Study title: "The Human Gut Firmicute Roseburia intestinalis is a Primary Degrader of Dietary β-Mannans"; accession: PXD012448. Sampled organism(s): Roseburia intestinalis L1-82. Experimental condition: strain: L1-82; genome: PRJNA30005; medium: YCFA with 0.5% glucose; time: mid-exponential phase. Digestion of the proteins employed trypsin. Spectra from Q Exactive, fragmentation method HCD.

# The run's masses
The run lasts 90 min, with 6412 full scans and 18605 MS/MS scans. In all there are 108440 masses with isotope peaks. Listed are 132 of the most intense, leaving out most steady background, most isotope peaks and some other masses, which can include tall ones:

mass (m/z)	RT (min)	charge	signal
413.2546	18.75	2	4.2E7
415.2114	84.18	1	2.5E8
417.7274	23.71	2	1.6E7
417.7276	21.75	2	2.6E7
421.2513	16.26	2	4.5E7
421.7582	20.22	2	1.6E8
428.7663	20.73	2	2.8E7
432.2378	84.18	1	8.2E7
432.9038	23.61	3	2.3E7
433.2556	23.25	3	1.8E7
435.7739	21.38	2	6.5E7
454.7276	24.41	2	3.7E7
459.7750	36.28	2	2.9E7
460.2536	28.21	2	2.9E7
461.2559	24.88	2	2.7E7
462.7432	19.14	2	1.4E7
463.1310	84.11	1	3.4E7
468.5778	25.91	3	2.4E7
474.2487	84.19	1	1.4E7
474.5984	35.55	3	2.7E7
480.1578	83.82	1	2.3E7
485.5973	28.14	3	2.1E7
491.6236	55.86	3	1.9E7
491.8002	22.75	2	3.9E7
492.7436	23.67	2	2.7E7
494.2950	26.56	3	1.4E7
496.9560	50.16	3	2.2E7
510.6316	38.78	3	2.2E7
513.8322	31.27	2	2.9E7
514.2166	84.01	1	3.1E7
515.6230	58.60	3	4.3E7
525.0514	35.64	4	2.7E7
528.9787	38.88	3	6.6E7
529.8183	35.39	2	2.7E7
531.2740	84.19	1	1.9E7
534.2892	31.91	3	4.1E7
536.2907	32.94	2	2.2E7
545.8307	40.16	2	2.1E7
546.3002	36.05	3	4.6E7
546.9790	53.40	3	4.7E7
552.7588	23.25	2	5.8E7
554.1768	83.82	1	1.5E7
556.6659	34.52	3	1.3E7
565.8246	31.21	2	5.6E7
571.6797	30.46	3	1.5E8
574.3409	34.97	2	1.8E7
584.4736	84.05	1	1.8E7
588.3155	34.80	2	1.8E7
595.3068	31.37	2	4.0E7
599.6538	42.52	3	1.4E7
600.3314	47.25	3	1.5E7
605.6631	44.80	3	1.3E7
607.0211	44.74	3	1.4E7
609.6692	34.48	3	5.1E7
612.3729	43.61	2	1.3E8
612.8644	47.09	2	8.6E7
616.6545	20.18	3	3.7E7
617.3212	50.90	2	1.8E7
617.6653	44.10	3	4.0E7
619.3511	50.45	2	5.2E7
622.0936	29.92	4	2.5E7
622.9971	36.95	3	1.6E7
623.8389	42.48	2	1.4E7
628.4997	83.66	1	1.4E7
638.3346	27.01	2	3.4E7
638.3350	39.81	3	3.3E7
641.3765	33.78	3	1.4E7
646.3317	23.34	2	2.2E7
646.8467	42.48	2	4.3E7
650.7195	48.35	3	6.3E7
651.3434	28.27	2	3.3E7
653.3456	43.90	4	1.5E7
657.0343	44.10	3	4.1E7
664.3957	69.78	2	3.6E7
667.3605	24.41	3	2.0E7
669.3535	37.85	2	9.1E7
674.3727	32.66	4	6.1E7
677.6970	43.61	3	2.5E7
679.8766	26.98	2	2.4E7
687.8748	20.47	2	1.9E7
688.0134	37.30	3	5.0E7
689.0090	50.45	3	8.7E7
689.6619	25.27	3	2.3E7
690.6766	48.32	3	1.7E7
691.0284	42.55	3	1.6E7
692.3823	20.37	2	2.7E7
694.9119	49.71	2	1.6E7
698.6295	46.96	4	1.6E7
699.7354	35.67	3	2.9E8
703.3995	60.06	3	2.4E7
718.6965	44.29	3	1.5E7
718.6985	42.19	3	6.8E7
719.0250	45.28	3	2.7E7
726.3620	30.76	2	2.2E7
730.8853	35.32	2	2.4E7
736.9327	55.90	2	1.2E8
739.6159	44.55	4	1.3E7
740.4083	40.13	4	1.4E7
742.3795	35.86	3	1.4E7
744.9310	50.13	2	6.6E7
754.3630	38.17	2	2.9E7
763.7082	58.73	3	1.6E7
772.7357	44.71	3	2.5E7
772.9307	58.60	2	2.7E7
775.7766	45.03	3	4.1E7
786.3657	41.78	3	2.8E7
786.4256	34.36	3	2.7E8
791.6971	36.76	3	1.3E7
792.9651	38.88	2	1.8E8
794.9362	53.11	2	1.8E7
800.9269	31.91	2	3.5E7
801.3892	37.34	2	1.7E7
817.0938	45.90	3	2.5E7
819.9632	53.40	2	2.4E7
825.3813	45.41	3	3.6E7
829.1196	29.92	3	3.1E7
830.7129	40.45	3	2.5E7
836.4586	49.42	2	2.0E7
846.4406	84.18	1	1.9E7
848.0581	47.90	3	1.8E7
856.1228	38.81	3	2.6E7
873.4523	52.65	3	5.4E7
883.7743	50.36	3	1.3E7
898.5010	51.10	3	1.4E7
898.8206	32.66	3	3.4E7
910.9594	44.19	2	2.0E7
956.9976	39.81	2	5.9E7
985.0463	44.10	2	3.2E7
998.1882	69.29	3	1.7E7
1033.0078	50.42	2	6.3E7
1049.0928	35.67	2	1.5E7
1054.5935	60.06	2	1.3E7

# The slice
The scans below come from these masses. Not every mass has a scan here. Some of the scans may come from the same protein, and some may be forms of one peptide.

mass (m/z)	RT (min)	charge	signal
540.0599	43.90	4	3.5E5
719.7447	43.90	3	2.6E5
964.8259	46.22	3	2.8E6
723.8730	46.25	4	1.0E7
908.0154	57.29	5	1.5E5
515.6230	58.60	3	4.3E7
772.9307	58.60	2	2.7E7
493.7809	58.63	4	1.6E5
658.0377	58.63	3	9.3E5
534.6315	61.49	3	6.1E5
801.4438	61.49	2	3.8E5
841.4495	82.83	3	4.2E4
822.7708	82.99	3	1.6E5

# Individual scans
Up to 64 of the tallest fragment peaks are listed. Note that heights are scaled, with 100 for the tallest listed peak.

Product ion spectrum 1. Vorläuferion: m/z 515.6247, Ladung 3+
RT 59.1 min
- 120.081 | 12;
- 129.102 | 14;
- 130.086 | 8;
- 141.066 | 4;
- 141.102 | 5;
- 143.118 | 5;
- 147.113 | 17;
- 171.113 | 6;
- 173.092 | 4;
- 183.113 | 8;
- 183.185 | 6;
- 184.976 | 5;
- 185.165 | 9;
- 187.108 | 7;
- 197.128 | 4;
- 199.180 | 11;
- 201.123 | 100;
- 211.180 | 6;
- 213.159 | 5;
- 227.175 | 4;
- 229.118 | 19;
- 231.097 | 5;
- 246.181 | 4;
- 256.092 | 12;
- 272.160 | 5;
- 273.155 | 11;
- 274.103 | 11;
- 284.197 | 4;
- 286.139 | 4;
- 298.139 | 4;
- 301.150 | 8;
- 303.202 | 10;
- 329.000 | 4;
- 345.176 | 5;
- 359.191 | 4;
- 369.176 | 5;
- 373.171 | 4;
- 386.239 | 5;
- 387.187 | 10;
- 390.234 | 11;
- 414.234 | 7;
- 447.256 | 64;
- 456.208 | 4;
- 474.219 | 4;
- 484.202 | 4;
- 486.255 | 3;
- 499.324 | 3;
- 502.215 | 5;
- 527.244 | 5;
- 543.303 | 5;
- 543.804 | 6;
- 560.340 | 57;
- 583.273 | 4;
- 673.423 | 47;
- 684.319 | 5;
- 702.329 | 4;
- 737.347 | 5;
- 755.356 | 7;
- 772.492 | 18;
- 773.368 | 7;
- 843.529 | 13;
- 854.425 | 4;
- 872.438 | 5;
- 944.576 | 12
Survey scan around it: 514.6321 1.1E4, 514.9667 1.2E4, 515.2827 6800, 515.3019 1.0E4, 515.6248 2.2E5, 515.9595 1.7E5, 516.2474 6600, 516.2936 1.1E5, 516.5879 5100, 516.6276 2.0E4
Proposed peptide: DLGTDVTAVLIGSGVK (secure)
From: Caffeyl-CoA reductase-Etf complex subunit CarE (etfA, C7G573)
Assignments: {"129.102": "y(1)-H2O+", "130.086": "y(1)-NH3+", "143.118": "internal LG-CO", "147.113": "y(1)+", "171.113": "internal LG", "173.092": "internal TA", "185.165": "internal VL-CO", "187.108": "y(4)-NH3++", "199.180": "internal LI-CO", "201.123": "a(2)+", "213.159": "internal VL", "227.175": "internal LI", "229.118": "b(2)+", "246.181": "y(2)+", "256.092": "internal GTD-H2O", "272.160": "y(6)-NH3++", "274.103": "internal GTD", "284.197": "internal AVL", "286.139": "b(3)+", "301.150": "internal GSGV", "303.202": "y(3)+", "359.191": "a(4)+", "369.176": "b(4)-H2O+", "373.171": "internal GTDV", "387.187": "b(4)+", "390.234": "y(4)+", "447.256": "y(5)+", "474.219": "a(5)+", "484.202": "b(5)-H2O+", "502.215": "b(5)+", "560.340": "y(6)+", "583.273": "b(6)-H2O+", "673.423": "y(7)+", "684.319": "b(7)-H2O+", "702.329": "b(7)+", "755.356": "b(8)-H2O+", "772.492": "y(8)+", "773.368": "b(8)+", "843.529": "y(9)+", "854.425": "b(9)-H2O+", "872.438": "b(9)+", "944.576": "y(10)+"}

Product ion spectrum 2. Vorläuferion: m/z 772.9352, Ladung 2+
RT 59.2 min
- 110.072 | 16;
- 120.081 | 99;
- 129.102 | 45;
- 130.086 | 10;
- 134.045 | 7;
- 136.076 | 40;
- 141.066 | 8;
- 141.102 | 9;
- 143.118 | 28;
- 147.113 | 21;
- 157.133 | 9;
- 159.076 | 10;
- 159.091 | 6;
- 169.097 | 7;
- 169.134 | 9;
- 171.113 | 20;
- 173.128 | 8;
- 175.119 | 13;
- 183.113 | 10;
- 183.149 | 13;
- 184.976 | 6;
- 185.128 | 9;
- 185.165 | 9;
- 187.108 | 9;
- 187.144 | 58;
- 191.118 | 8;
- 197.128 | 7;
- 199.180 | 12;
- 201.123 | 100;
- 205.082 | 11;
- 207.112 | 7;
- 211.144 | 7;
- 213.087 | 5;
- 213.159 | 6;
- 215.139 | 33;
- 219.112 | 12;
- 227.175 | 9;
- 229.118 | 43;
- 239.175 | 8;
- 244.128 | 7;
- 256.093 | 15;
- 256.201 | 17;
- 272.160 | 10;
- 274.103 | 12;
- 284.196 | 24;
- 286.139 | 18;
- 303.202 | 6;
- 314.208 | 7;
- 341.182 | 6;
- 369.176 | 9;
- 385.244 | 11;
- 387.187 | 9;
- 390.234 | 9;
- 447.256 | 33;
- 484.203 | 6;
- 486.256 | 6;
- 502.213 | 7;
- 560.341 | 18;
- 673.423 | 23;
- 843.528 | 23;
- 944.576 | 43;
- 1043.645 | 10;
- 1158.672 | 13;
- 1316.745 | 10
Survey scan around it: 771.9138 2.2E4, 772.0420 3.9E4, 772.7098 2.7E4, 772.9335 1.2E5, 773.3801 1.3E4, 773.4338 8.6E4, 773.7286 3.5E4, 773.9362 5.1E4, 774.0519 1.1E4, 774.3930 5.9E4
Same neutral mass as scan 1, at another charge and at about the same time. Shared peaks include that scan's y(1)+, y(3)+, y(4)+, y(5)+, y(6)+, y(7)+, y(9)+ and y(10)+.
Proposed peptide: DLGTDVTAVLIGSGVK (secure)
From: Caffeyl-CoA reductase-Etf complex subunit CarE (etfA, C7G573)
Assignments: {"129.102": "y(1)-H2O+", "130.086": "y(1)-NH3+", "147.113": "y(1)+", "201.123": "a(2)+", "229.118": "b(2)+", "244.128": "internal SGV", "256.093": "internal GTD-H2O", "272.160": "internal LGT", "274.103": "internal GTD", "284.196": "internal AVL", "286.139": "b(3)+", "303.202": "y(3)+", "369.176": "b(4)-H2O+", "385.244": "internal TAVL", "387.187": "b(4)+", "390.234": "y(4)+", "447.256": "y(5)+", "484.203": "b(5)-H2O+", "502.213": "b(5)+", "560.341": "y(6)+", "673.423": "y(7)+", "843.528": "y(9)+", "944.576": "y(10)+", "1043.645": "y(11)+", "1158.672": "y(12)+", "1316.745": "y(14)+"}

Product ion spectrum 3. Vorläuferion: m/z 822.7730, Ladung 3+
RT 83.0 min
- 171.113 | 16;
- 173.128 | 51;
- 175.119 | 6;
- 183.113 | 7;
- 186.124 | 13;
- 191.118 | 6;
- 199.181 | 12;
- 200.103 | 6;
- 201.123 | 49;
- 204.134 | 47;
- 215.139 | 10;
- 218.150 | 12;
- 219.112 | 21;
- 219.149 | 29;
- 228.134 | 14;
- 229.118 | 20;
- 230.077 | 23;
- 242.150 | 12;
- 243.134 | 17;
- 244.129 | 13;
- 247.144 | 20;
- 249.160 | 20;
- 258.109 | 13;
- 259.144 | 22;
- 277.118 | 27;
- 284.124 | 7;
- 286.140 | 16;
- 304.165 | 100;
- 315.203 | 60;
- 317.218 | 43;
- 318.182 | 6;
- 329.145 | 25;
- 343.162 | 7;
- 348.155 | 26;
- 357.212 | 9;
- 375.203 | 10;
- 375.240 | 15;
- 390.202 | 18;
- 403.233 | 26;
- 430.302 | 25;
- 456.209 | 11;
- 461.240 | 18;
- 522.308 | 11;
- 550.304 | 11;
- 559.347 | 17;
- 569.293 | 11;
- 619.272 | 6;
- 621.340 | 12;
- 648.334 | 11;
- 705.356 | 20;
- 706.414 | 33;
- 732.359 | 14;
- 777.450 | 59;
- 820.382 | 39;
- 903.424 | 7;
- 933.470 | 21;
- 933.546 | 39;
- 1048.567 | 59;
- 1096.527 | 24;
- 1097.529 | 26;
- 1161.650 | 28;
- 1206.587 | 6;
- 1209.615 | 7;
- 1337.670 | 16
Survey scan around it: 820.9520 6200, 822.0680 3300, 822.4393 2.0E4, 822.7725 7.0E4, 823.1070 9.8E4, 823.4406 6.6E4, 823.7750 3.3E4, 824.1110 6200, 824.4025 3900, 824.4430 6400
Proposed peptide: GVFVFAQQVDN[Deamidated]VLDGVAFELLGK (uncertain); alternatively GVFVFAQQ[Deamidated]VDNVLDGVAFELLGK (outside chance); alternatively GVFVFAQQVDNVLDGVAFELLGK via the M+1 peak (outside chance); alternatively GVFVFAQ[Deamidated]QVDNVLDGVAFELLGK (outside chance)
From: Caffeyl-CoA reductase-Etf complex subunit CarE (etfA, C7G573)
Assignments (first sequence): {"186.124": "y(2)-H2O+", "204.134": "y(2)+", "228.134": "internal GVA", "286.140": "internal LDG", "304.165": "b(3)+", "317.218": "y(3)+", "318.182": "internal VFA", "343.162": "internal QVD", "348.155": "internal AFE", "375.203": "internal GVAF", "375.240": "a(4)+", "390.202": "internal FEL", "403.233": "b(4)+", "430.302": "y(4)+", "461.240": "internal AFEL", "522.308": "a(5)+", "550.304": "b(5)+", "559.347": "y(5)+", "621.340": "b(6)+", "706.414": "y(6)+", "777.450": "y(7)+", "933.546": "y(9)+", "1048.567": "y(10)+", "1161.650": "y(11)+", "1206.587": "b(11)+"}

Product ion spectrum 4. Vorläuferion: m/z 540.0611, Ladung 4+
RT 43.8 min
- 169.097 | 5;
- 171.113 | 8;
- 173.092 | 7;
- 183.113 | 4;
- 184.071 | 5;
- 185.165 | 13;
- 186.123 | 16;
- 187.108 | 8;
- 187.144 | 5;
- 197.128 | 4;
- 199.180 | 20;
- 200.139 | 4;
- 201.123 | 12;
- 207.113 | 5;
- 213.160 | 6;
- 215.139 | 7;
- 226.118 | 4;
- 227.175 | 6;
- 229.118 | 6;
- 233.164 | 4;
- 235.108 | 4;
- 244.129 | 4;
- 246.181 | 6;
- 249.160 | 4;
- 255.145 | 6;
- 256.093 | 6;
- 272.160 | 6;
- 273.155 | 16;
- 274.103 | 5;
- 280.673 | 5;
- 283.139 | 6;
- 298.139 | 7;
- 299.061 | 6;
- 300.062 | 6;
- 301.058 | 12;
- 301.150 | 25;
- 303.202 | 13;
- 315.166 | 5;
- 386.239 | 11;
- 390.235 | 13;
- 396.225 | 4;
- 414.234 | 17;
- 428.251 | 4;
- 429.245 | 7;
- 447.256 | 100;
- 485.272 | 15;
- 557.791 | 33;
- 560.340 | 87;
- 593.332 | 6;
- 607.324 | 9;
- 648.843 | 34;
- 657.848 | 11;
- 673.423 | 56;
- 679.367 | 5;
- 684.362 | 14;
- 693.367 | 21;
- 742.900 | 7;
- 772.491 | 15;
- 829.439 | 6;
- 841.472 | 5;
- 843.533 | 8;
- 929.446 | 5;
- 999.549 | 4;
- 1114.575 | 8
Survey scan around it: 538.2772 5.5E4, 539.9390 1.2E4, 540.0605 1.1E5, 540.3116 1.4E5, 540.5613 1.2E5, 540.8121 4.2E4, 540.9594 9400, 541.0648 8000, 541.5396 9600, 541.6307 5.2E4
Against scan 2, this peptide measures about 612.36 Da heavier. Recurring here: scan 2's y(3)+, y(4)+, y(5)+, y(6)+, y(7)+ and y(9)+. Moved by the same mass: scan 2's b(2)+ to 841.472 (b(8)+ here), b(4)+ to 999.549 (b(10)+ here), b(5)+ to 1114.575 (b(11)+ here).
Proposed peptide: GKDLAKDLGTDVTAVLIGSGVK (secure)
From: Caffeyl-CoA reductase-Etf complex subunit CarE (etfA, C7G573)
Assignments: {"169.097": "b(2)-NH3+", "171.113": "internal LG", "173.092": "internal TA", "183.113": "internal VT-H2O", "185.165": "internal VL-CO", "186.123": "b(2)+", "187.108": "y(4)-NH3++", "199.180": "internal LI-CO", "200.139": "internal AK", "201.123": "internal VT", "213.160": "internal VL", "227.175": "internal LI", "229.118": "internal DL", "244.129": "internal KD", "246.181": "y(2)+", "256.093": "internal GTD-H2O", "272.160": "y(6)-NH3++", "273.155": "a(3)+", "274.103": "internal GTD", "280.673": "y(6)++", "283.139": "b(3)-H2O+", "301.150": "b(3)+", "303.202": "y(3)+", "315.166": "internal AKD", "386.239": "a(4)+", "390.235": "y(4)+", "396.225": "b(4)-H2O+", "414.234": "b(4)+", "428.251": "internal KDLA", "429.245": "y(5)-H2O+", "447.256": "y(5)+", "485.272": "b(5)+", "557.791": "b(11)++", "560.340": "y(6)+", "607.324": "b(12)++", "648.843": "b(13)-H2O++", "657.848": "b(13)++", "673.423": "y(7)+", "684.362": "b(14)-H2O++", "693.367": "b(14)++", "742.900": "b(15)++", "772.491": "y(8)+", "841.472": "b(8)+", "843.533": "y(9)+", "999.549": "b(10)+", "1114.575": "b(11)+"}

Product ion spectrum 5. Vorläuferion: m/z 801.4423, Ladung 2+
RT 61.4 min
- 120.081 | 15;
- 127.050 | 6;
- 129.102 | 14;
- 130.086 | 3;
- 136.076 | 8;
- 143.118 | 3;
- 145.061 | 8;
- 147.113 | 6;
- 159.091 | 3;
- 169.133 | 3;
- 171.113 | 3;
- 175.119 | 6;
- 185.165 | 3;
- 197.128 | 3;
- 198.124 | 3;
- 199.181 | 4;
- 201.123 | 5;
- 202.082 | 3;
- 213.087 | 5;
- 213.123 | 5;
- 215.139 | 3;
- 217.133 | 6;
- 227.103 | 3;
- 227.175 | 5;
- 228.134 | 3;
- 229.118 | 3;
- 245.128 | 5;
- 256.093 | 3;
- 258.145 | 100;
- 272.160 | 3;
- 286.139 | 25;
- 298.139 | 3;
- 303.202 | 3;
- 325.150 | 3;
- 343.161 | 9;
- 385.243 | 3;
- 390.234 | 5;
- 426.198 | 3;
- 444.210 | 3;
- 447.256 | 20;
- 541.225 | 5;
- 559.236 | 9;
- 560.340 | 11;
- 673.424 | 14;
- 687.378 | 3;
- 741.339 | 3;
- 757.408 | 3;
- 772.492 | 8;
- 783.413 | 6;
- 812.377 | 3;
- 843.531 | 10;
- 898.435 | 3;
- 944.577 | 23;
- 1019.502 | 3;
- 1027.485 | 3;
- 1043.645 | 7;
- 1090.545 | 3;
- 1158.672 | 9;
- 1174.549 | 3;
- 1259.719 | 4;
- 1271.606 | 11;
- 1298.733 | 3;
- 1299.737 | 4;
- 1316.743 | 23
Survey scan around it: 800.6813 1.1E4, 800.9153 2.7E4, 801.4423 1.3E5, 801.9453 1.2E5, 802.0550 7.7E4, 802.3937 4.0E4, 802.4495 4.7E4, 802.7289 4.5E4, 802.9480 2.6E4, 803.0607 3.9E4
Compared with scan 2, the neutral mass is about 57.01 Da heavier. Recurring here: scan 2's y(5)+, y(6)+, y(7)+, y(9)+, y(10)+, y(11)+, y(12)+ and y(14)+. Shifted by that mass: that scan's b(2)+ to 286.139, b(3)+ to 343.161, b(4)+ to 444.210, b(5)+ to 559.236.
Proposed peptide: [Carbamidomethyl]-DLGTDVTAVLIGSGVK (uncertain); alternatively D[Carbamidomethyl]LGTDVTAVLIGSGVK (outside chance)
Positional isomers that this scan does not fully resolve.
From: Caffeyl-CoA reductase-Etf complex subunit CarE (etfA, C7G573), if the peptide is right
Assignments (first sequence): {"129.102": "y(1)-H2O+", "130.086": "y(1)-NH3+", "143.118": "internal LG-CO", "145.061": "a(1)+", "147.113": "y(1)+", "171.113": "internal LG", "199.181": "internal LI-CO", "201.123": "internal VT", "202.082": "internal GSG", "227.175": "internal LI", "258.145": "a(2)+", "272.160": "internal LGT", "286.139": "b(2)+", "303.202": "y(3)+", "325.150": "b(3)-H2O+", "343.161": "b(3)+", "385.243": "internal TAVL", "390.234": "y(4)+", "426.198": "b(4)-H2O+", "444.210": "b(4)+", "447.256": "y(5)+", "541.225": "b(5)-H2O+", "559.236": "b(5)+", "560.340": "y(6)+", "673.424": "y(7)+", "741.339": "b(7)-H2O+", "772.492": "y(8)+", "812.377": "b(8)-H2O+", "843.531": "y(9)+", "944.577": "y(10)+", "1043.645": "y(11)+", "1158.672": "y(12)+", "1259.719": "y(13)+", "1298.733": "y(14)-H2O+", "1299.737": "y(14)-H2O+ M+1", "1316.743": "y(14)+"}

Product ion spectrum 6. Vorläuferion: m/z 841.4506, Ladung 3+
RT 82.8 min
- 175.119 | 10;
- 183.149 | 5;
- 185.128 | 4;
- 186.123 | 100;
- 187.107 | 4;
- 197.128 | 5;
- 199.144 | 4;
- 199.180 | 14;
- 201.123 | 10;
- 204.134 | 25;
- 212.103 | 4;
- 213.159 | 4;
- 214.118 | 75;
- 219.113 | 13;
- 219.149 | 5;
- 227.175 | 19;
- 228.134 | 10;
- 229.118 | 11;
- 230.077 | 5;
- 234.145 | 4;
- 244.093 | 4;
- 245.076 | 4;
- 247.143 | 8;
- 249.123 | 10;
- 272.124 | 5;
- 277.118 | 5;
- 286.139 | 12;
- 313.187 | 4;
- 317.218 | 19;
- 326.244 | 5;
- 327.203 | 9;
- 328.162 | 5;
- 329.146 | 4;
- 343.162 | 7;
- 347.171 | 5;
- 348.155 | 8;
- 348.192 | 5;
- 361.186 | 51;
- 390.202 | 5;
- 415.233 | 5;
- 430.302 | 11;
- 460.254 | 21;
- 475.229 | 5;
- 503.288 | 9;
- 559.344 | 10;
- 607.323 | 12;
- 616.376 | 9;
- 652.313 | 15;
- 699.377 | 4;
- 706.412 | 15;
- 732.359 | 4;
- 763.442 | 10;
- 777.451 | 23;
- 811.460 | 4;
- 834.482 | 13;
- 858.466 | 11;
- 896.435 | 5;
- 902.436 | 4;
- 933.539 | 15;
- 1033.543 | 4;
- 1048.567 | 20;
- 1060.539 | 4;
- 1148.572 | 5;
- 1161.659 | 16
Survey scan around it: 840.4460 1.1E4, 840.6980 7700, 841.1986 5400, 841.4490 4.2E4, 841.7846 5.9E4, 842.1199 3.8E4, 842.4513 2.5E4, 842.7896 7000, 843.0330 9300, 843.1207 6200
Proposed peptide: [Carbamidomethyl]-GVFVFAQQVDNVLDGVAFELLGK (favoured)
From: Caffeyl-CoA reductase-Etf complex subunit CarE (etfA, C7G573), if the peptide is right
Assignments: {"186.123": "a(2)+", "187.107": "y(2)-NH3+", "199.180": "internal LL-CO", "201.123": "internal LD-CO", "204.134": "y(2)+", "213.159": "internal VL", "214.118": "b(2)+", "219.113": "internal FA", "219.149": "internal VF-CO", "227.175": "internal LL", "228.134": "internal QV", "229.118": "internal LD", "230.077": "internal DN", "247.143": "internal VF", "249.123": "internal FE-CO", "272.124": "internal DGV", "277.118": "internal FE", "286.139": "internal LDG", "317.218": "y(3)+", "327.203": "internal NVL", "328.162": "internal AQQ", "329.146": "internal VDN", "343.162": "internal QVD", "347.171": "internal FAQ", "348.155": "internal AFE", "361.186": "b(3)+", "390.202": "internal FEL", "430.302": "y(4)+", "460.254": "b(4)+", "475.229": "internal FAQQ", "503.288": "internal FELL", "559.344": "y(5)+", "607.323": "b(5)+", "706.412": "y(6)+", "777.451": "y(7)+", "933.539": "y(9)+", "1033.543": "b(9)+", "1048.567": "y(10)+", "1148.572": "b(10)+", "1161.659": "y(11)+"}

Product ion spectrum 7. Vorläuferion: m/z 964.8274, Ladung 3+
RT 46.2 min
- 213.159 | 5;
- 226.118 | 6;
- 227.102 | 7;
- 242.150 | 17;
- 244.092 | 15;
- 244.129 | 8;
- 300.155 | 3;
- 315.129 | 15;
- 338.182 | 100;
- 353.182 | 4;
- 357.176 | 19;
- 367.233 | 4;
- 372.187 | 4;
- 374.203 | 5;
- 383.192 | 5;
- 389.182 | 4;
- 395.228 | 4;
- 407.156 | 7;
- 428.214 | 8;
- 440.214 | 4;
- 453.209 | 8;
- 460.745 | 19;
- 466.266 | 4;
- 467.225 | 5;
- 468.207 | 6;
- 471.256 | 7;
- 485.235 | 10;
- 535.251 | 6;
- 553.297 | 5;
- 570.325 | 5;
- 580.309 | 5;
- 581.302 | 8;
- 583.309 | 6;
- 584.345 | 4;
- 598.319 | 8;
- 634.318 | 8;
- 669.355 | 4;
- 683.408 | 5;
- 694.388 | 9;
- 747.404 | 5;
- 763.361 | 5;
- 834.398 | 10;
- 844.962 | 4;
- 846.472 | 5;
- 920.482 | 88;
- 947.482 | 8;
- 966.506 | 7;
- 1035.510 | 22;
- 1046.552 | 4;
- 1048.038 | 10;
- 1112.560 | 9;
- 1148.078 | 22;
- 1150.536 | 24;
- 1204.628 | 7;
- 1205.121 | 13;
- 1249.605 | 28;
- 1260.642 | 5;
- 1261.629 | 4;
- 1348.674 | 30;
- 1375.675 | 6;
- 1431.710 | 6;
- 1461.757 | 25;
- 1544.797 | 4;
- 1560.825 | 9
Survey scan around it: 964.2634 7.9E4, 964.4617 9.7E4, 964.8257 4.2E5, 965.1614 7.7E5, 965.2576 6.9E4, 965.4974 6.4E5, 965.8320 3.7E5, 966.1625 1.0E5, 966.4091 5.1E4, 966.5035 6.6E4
Proposed peptide: GLADQLAEYGADKVIVVDDPELKDYR (secure)
From: Caffeyl-CoA reductase-Etf complex subunit CarE (etfA, C7G573)
Assignments: {"213.159": "internal VI", "227.102": "internal PE", "242.150": "b(3)+", "244.092": "internal DQ", "244.129": "internal DK", "300.155": "internal LAD", "315.129": "internal ADQ", "338.182": "y(2)+", "357.176": "b(4)+", "372.187": "internal GADK", "407.156": "internal YGAD", "428.214": "internal LADQ", "453.209": "y(3)+", "460.745": "y(7)++", "467.225": "b(5)-H2O+", "468.207": "b(5)-NH3+", "485.235": "b(5)+", "570.325": "a(6)+", "580.309": "b(6)-H2O+", "581.302": "y(4)+", "583.309": "internal PELKD", "598.319": "b(6)+", "669.355": "b(7)+", "694.388": "y(5)+", "844.962": "y(14)++", "920.482": "y(7)+", "966.506": "y(17)++", "1035.510": "y(8)+", "1048.038": "y(18)++", "1112.560": "y(19)++", "1148.078": "y(20)++", "1150.536": "y(9)+", "1204.628": "y(21)++", "1205.121": "y(21)++ M+1", "1249.605": "y(10)+", "1348.674": "y(11)+", "1431.710": "b(14)+", "1461.757": "y(12)+", "1544.797": "b(15)+", "1560.825": "y(13)+"}

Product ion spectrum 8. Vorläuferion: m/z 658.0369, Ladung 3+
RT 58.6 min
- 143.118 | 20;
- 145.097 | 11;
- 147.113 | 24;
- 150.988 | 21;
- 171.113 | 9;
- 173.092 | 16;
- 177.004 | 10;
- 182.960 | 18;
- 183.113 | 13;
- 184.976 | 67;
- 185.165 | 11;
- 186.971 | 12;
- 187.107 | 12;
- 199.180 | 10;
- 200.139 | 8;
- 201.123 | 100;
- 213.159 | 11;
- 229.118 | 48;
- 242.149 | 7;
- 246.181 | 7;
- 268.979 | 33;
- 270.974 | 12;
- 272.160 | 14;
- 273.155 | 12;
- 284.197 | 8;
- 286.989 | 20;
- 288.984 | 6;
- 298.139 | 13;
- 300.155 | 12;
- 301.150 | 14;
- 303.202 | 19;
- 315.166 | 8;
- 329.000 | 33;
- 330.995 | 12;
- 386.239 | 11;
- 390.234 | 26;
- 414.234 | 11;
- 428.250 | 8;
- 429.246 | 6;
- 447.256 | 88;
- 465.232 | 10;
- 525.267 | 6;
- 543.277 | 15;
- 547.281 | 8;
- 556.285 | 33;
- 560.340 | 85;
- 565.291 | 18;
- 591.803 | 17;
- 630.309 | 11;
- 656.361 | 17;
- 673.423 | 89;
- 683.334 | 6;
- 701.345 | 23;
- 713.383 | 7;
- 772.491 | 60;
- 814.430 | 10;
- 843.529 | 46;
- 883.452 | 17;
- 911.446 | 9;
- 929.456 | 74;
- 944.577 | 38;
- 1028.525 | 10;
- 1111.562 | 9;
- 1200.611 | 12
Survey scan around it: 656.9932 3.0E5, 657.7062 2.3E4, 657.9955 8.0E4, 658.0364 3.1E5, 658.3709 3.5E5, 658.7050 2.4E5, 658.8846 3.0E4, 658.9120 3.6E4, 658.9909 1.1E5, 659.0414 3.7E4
Against scan 4, the neutral mass is about 185.13 Da lighter. Recurring here: that scan's y(2)+, y(3)+, y(4)+, y(5)+, y(6)+, y(7)+, y(8)+ and y(9)+. Shifted by that mass, divided by the ion's charge: that scan's b(8)+ to 656.361 (b(6)+ here), b(10)+ to 814.430 (b(8)+ here), b(11)+ to 929.456 (b(9)+ here), b(11)++ to 465.232 (b(9)++ here), b(13)++ to 565.291 (b(11)++ here).
Proposed peptide: DLAKDLGTDVTAVLIGSGVK (secure)
From: Caffeyl-CoA reductase-Etf complex subunit CarE (etfA, C7G573)
Assignments: {"143.118": "internal LG-CO", "145.097": "internal TA-CO", "147.113": "y(1)+", "171.113": "internal LG", "173.092": "internal TA", "185.165": "internal VL-CO", "187.107": "y(4)-NH3++", "200.139": "internal AK", "201.123": "a(2)+", "213.159": "internal VL", "229.118": "b(2)+", "246.181": "y(2)+", "272.160": "a(3)+", "284.197": "internal AVL", "300.155": "b(3)+", "301.150": "internal GSGV", "303.202": "y(3)+", "315.166": "internal AKD", "390.234": "y(4)+", "414.234": "internal KDLG", "428.250": "b(4)+", "429.246": "y(5)-H2O+", "447.256": "y(5)+", "465.232": "b(9)++", "525.267": "b(5)-H2O+", "543.277": "b(5)+", "556.285": "b(11)-H2O++", "560.340": "y(6)+", "565.291": "b(11)++", "591.803": "b(12)-H2O++", "656.361": "b(6)+", "673.423": "y(7)+", "713.383": "b(7)+", "772.491": "y(8)+", "814.430": "b(8)+", "843.529": "y(9)+", "911.446": "b(9)-H2O+", "929.456": "b(9)+", "944.577": "y(10)+", "1028.525": "b(10)+", "1111.562": "b(11)-H2O+", "1200.611": "b(12)+"}

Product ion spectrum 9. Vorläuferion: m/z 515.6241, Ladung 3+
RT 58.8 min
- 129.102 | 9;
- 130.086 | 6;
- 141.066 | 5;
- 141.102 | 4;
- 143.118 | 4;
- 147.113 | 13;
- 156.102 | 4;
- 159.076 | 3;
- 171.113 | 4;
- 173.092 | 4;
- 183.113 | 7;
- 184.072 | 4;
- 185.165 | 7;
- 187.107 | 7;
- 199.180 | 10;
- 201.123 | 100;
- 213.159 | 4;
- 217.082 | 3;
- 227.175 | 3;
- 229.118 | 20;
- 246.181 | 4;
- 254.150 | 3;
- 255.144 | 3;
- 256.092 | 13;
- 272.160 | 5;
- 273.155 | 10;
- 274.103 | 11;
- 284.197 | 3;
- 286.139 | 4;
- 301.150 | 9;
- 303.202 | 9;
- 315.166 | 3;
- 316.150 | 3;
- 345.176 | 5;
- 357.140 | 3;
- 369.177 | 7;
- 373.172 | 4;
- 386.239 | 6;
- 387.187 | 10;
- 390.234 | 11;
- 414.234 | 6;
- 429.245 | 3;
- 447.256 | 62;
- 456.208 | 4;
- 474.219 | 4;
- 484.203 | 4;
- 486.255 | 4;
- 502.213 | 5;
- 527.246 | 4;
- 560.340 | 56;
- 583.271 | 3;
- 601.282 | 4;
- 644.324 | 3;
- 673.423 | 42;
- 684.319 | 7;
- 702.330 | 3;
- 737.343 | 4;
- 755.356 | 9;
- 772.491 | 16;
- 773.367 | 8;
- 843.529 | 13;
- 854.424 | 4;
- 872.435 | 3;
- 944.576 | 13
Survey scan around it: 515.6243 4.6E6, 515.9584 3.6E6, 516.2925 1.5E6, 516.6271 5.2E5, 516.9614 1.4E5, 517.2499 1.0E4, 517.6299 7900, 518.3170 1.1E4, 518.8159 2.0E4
Same precursor as scan 1 and at about the same time. Recurring here: scan 1's y(3)+, y(4)+, y(5)+, y(6)+, y(7)+, y(8)+, y(9)+ and y(10)+.
Proposed peptide: DLGTDVTAVLIGSGVK (secure)
From: Caffeyl-CoA reductase-Etf complex subunit CarE (etfA, C7G573)
Assignments: {"129.102": "y(1)-H2O+", "130.086": "y(1)-NH3+", "141.066": "internal GT-H2O", "143.118": "internal LG-CO", "147.113": "y(1)+", "159.076": "internal GT", "171.113": "internal LG", "173.092": "internal TA", "185.165": "internal VL-CO", "187.107": "y(4)-NH3++", "199.180": "internal LI-CO", "201.123": "a(2)+", "213.159": "internal VL", "217.082": "internal TD", "227.175": "internal LI", "229.118": "b(2)+", "246.181": "y(2)+", "256.092": "internal GTD-H2O", "272.160": "y(6)-NH3++", "274.103": "internal GTD", "284.197": "internal AVL", "286.139": "b(3)+", "301.150": "internal GSGV", "303.202": "y(3)+", "315.166": "internal IGSG", "316.150": "internal TDV", "369.177": "b(4)-H2O+", "373.172": "internal GTDV", "387.187": "b(4)+", "390.234": "y(4)+", "429.245": "y(5)-H2O+", "447.256": "y(5)+", "474.219": "a(5)+", "484.203": "b(5)-H2O+", "502.213": "b(5)+", "560.340": "y(6)+", "583.271": "b(6)-H2O+", "601.282": "b(6)+", "673.423": "y(7)+", "684.319": "b(7)-H2O+", "702.330": "b(7)+", "755.356": "b(8)-H2O+", "772.491": "y(8)+", "773.367": "b(8)+", "843.529": "y(9)+", "854.424": "b(9)-H2O+", "872.435": "b(9)+", "944.576": "y(10)+"}

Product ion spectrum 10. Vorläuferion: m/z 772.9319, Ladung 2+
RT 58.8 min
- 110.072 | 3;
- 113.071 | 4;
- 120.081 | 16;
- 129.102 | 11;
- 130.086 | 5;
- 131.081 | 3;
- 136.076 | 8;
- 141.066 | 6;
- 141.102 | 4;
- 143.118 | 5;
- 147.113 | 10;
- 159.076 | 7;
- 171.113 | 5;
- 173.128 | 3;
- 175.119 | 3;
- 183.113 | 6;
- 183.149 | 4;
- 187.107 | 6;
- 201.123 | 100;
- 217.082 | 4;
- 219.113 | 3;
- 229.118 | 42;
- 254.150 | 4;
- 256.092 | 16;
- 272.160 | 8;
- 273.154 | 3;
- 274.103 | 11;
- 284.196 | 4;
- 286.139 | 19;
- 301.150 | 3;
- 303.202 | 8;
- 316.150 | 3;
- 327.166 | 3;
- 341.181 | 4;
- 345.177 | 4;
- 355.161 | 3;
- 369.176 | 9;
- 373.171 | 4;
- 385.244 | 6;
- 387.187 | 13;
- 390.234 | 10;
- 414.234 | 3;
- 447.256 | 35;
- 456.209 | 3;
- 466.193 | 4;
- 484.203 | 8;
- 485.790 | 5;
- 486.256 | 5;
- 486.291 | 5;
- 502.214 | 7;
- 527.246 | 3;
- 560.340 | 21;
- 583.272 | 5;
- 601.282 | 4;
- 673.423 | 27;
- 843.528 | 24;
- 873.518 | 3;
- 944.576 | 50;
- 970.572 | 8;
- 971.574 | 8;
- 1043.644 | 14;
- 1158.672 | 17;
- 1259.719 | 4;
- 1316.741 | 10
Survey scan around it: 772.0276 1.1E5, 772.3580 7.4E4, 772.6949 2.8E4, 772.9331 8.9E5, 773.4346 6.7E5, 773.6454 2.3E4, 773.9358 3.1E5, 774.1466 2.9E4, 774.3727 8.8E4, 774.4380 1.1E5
Same neutral mass as scan 9, at another charge and at about the same time. The peaks in common include that scan's y(1)+, y(3)+, y(4)+, y(5)+, y(6)+, y(7)+, y(9)+ and y(10)+.
Proposed peptide: DLGTDVTAVLIGSGVK (secure)
From: Caffeyl-CoA reductase-Etf complex subunit CarE (etfA, C7G573)
Assignments: {"129.102": "y(1)-H2O+", "130.086": "y(1)-NH3+", "131.081": "internal GT-CO", "141.066": "internal GT-H2O", "143.118": "internal LG-CO", "147.113": "y(1)+", "159.076": "internal GT", "171.113": "internal LG", "201.123": "a(2)+", "217.082": "internal TD", "229.118": "b(2)+", "254.150": "internal LGT-H2O", "256.092": "internal GTD-H2O", "272.160": "internal LGT", "274.103": "internal GTD", "284.196": "internal AVL", "286.139": "b(3)+", "301.150": "internal GSGV", "303.202": "y(3)+", "316.150": "internal TDV", "369.176": "b(4)-H2O+", "373.171": "internal GTDV", "385.244": "internal TAVL", "387.187": "b(4)+", "390.234": "y(4)+", "447.256": "y(5)+", "484.203": "b(5)-H2O+", "502.214": "b(5)+", "560.340": "y(6)+", "583.272": "b(6)-H2O+", "601.282": "b(6)+", "673.423": "y(7)+", "843.528": "y(9)+", "944.576": "y(10)+", "1043.644": "y(11)+", "1158.672": "y(12)+", "1259.719": "y(13)+", "1316.741": "y(14)+"}

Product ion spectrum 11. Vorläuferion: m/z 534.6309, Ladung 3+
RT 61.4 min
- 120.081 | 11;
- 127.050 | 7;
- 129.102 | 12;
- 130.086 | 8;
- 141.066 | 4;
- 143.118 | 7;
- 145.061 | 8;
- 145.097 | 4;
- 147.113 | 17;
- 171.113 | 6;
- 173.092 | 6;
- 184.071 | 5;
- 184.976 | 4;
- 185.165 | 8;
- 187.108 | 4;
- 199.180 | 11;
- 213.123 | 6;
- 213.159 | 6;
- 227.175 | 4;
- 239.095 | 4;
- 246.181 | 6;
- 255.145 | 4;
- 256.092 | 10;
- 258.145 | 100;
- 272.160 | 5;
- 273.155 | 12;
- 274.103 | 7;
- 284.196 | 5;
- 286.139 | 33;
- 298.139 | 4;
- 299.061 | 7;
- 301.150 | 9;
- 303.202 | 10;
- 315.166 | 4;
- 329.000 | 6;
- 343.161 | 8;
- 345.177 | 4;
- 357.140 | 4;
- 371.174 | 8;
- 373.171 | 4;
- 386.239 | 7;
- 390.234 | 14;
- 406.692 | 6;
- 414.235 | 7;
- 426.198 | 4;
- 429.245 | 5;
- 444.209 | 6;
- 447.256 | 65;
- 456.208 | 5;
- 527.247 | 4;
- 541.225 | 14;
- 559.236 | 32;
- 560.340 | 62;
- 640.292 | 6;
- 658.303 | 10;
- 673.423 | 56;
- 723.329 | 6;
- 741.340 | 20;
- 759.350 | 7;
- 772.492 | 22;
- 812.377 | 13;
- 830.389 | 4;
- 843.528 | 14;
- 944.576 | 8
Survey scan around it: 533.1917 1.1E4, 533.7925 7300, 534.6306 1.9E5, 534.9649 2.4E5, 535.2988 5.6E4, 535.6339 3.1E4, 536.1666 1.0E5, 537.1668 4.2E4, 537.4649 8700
Compared with scan 2, this peptide measures about 57.02 Da heavier. Recurring here: that scan's y(1)+, y(3)+, y(4)+, y(5)+, y(6)+, y(7)+, y(9)+ and y(10)+. Shifted by that mass: that scan's b(2)+ to 286.139, b(3)+ to 343.161, b(4)+ to 444.209, b(5)+ to 559.236.
Proposed peptide: [Carbamidomethyl]-DLGTDVTAVLIGSGVK (uncertain); alternatively D[Carbamidomethyl]LGTDVTAVLIGSGVK (outside chance)
Positional isomers that this scan does not fully resolve.
From: Caffeyl-CoA reductase-Etf complex subunit CarE (etfA, C7G573), if the peptide is right
Assignments (first sequence): {"129.102": "y(1)-H2O+", "130.086": "y(1)-NH3+", "143.118": "internal LG-CO", "145.061": "a(1)+", "145.097": "internal TA-CO", "147.113": "y(1)+", "171.113": "internal LG", "173.092": "internal TA", "185.165": "internal VL-CO", "187.108": "y(4)-NH3++", "199.180": "internal LI-CO", "213.159": "internal VL", "227.175": "internal LI", "246.181": "y(2)+", "256.092": "internal GTD-H2O", "258.145": "a(2)+", "272.160": "y(6)-NH3++", "274.103": "internal GTD", "284.196": "internal AVL", "286.139": "b(2)+", "301.150": "internal GSGV", "303.202": "y(3)+", "315.166": "a(3)+", "343.161": "b(3)+", "373.171": "internal GTDV", "390.234": "y(4)+", "426.198": "b(4)-H2O+", "429.245": "y(5)-H2O+", "444.209": "b(4)+", "447.256": "y(5)+", "541.225": "b(5)-H2O+", "559.236": "b(5)+", "560.340": "y(6)+", "640.292": "b(6)-H2O+", "658.303": "b(6)+", "673.423": "y(7)+", "741.340": "b(7)-H2O+", "759.350": "b(7)+", "772.492": "y(8)+", "812.377": "b(8)-H2O+", "830.389": "b(8)+", "843.528": "y(9)+", "944.576": "y(10)+"}

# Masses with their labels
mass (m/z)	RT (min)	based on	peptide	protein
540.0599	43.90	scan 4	GKDLAKDLGTDVTAVLIGSGVK	etfA
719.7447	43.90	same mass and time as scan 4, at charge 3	GKDLAKDLGTDVTAVLIGSGVK	etfA
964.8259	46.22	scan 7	GLADQLAEYGADKVIVVDDPELKDYR	etfA
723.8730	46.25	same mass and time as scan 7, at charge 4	GLADQLAEYGADKVIVVDDPELKDYR	etfA
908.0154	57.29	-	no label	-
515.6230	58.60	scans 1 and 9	DLGTDVTAVLIGSGVK	etfA
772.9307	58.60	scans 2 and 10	DLGTDVTAVLIGSGVK	etfA
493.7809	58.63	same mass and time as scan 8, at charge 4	DLAKDLGTDVTAVLIGSGVK	etfA
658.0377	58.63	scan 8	DLAKDLGTDVTAVLIGSGVK	etfA
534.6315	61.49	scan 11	[Carbamidomethyl]-DLGTDVTAVLIGSGVK (uncertain)	etfA, if the peptide is right
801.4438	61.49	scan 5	[Carbamidomethyl]-DLGTDVTAVLIGSGVK (uncertain)	etfA, if the peptide is right
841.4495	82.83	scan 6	[Carbamidomethyl]-GVFVFAQQVDNVLDGVAFELLGK (uncertain)	etfA, if the peptide is right
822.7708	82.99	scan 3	GVFVFAQQVDN[Deamidated]VLDGVAFELLGK (modification uncertain)	etfA

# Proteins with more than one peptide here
- Scans 1, 2, 3, 4, 7, 8, 9 and 10: 5 peptides of Caffeyl-CoA reductase-Etf complex subunit CarE (etfA, C7G573). These scans cover residues 8-78 of its 348 residues. Scans 5, 6 and 11 may belong here too.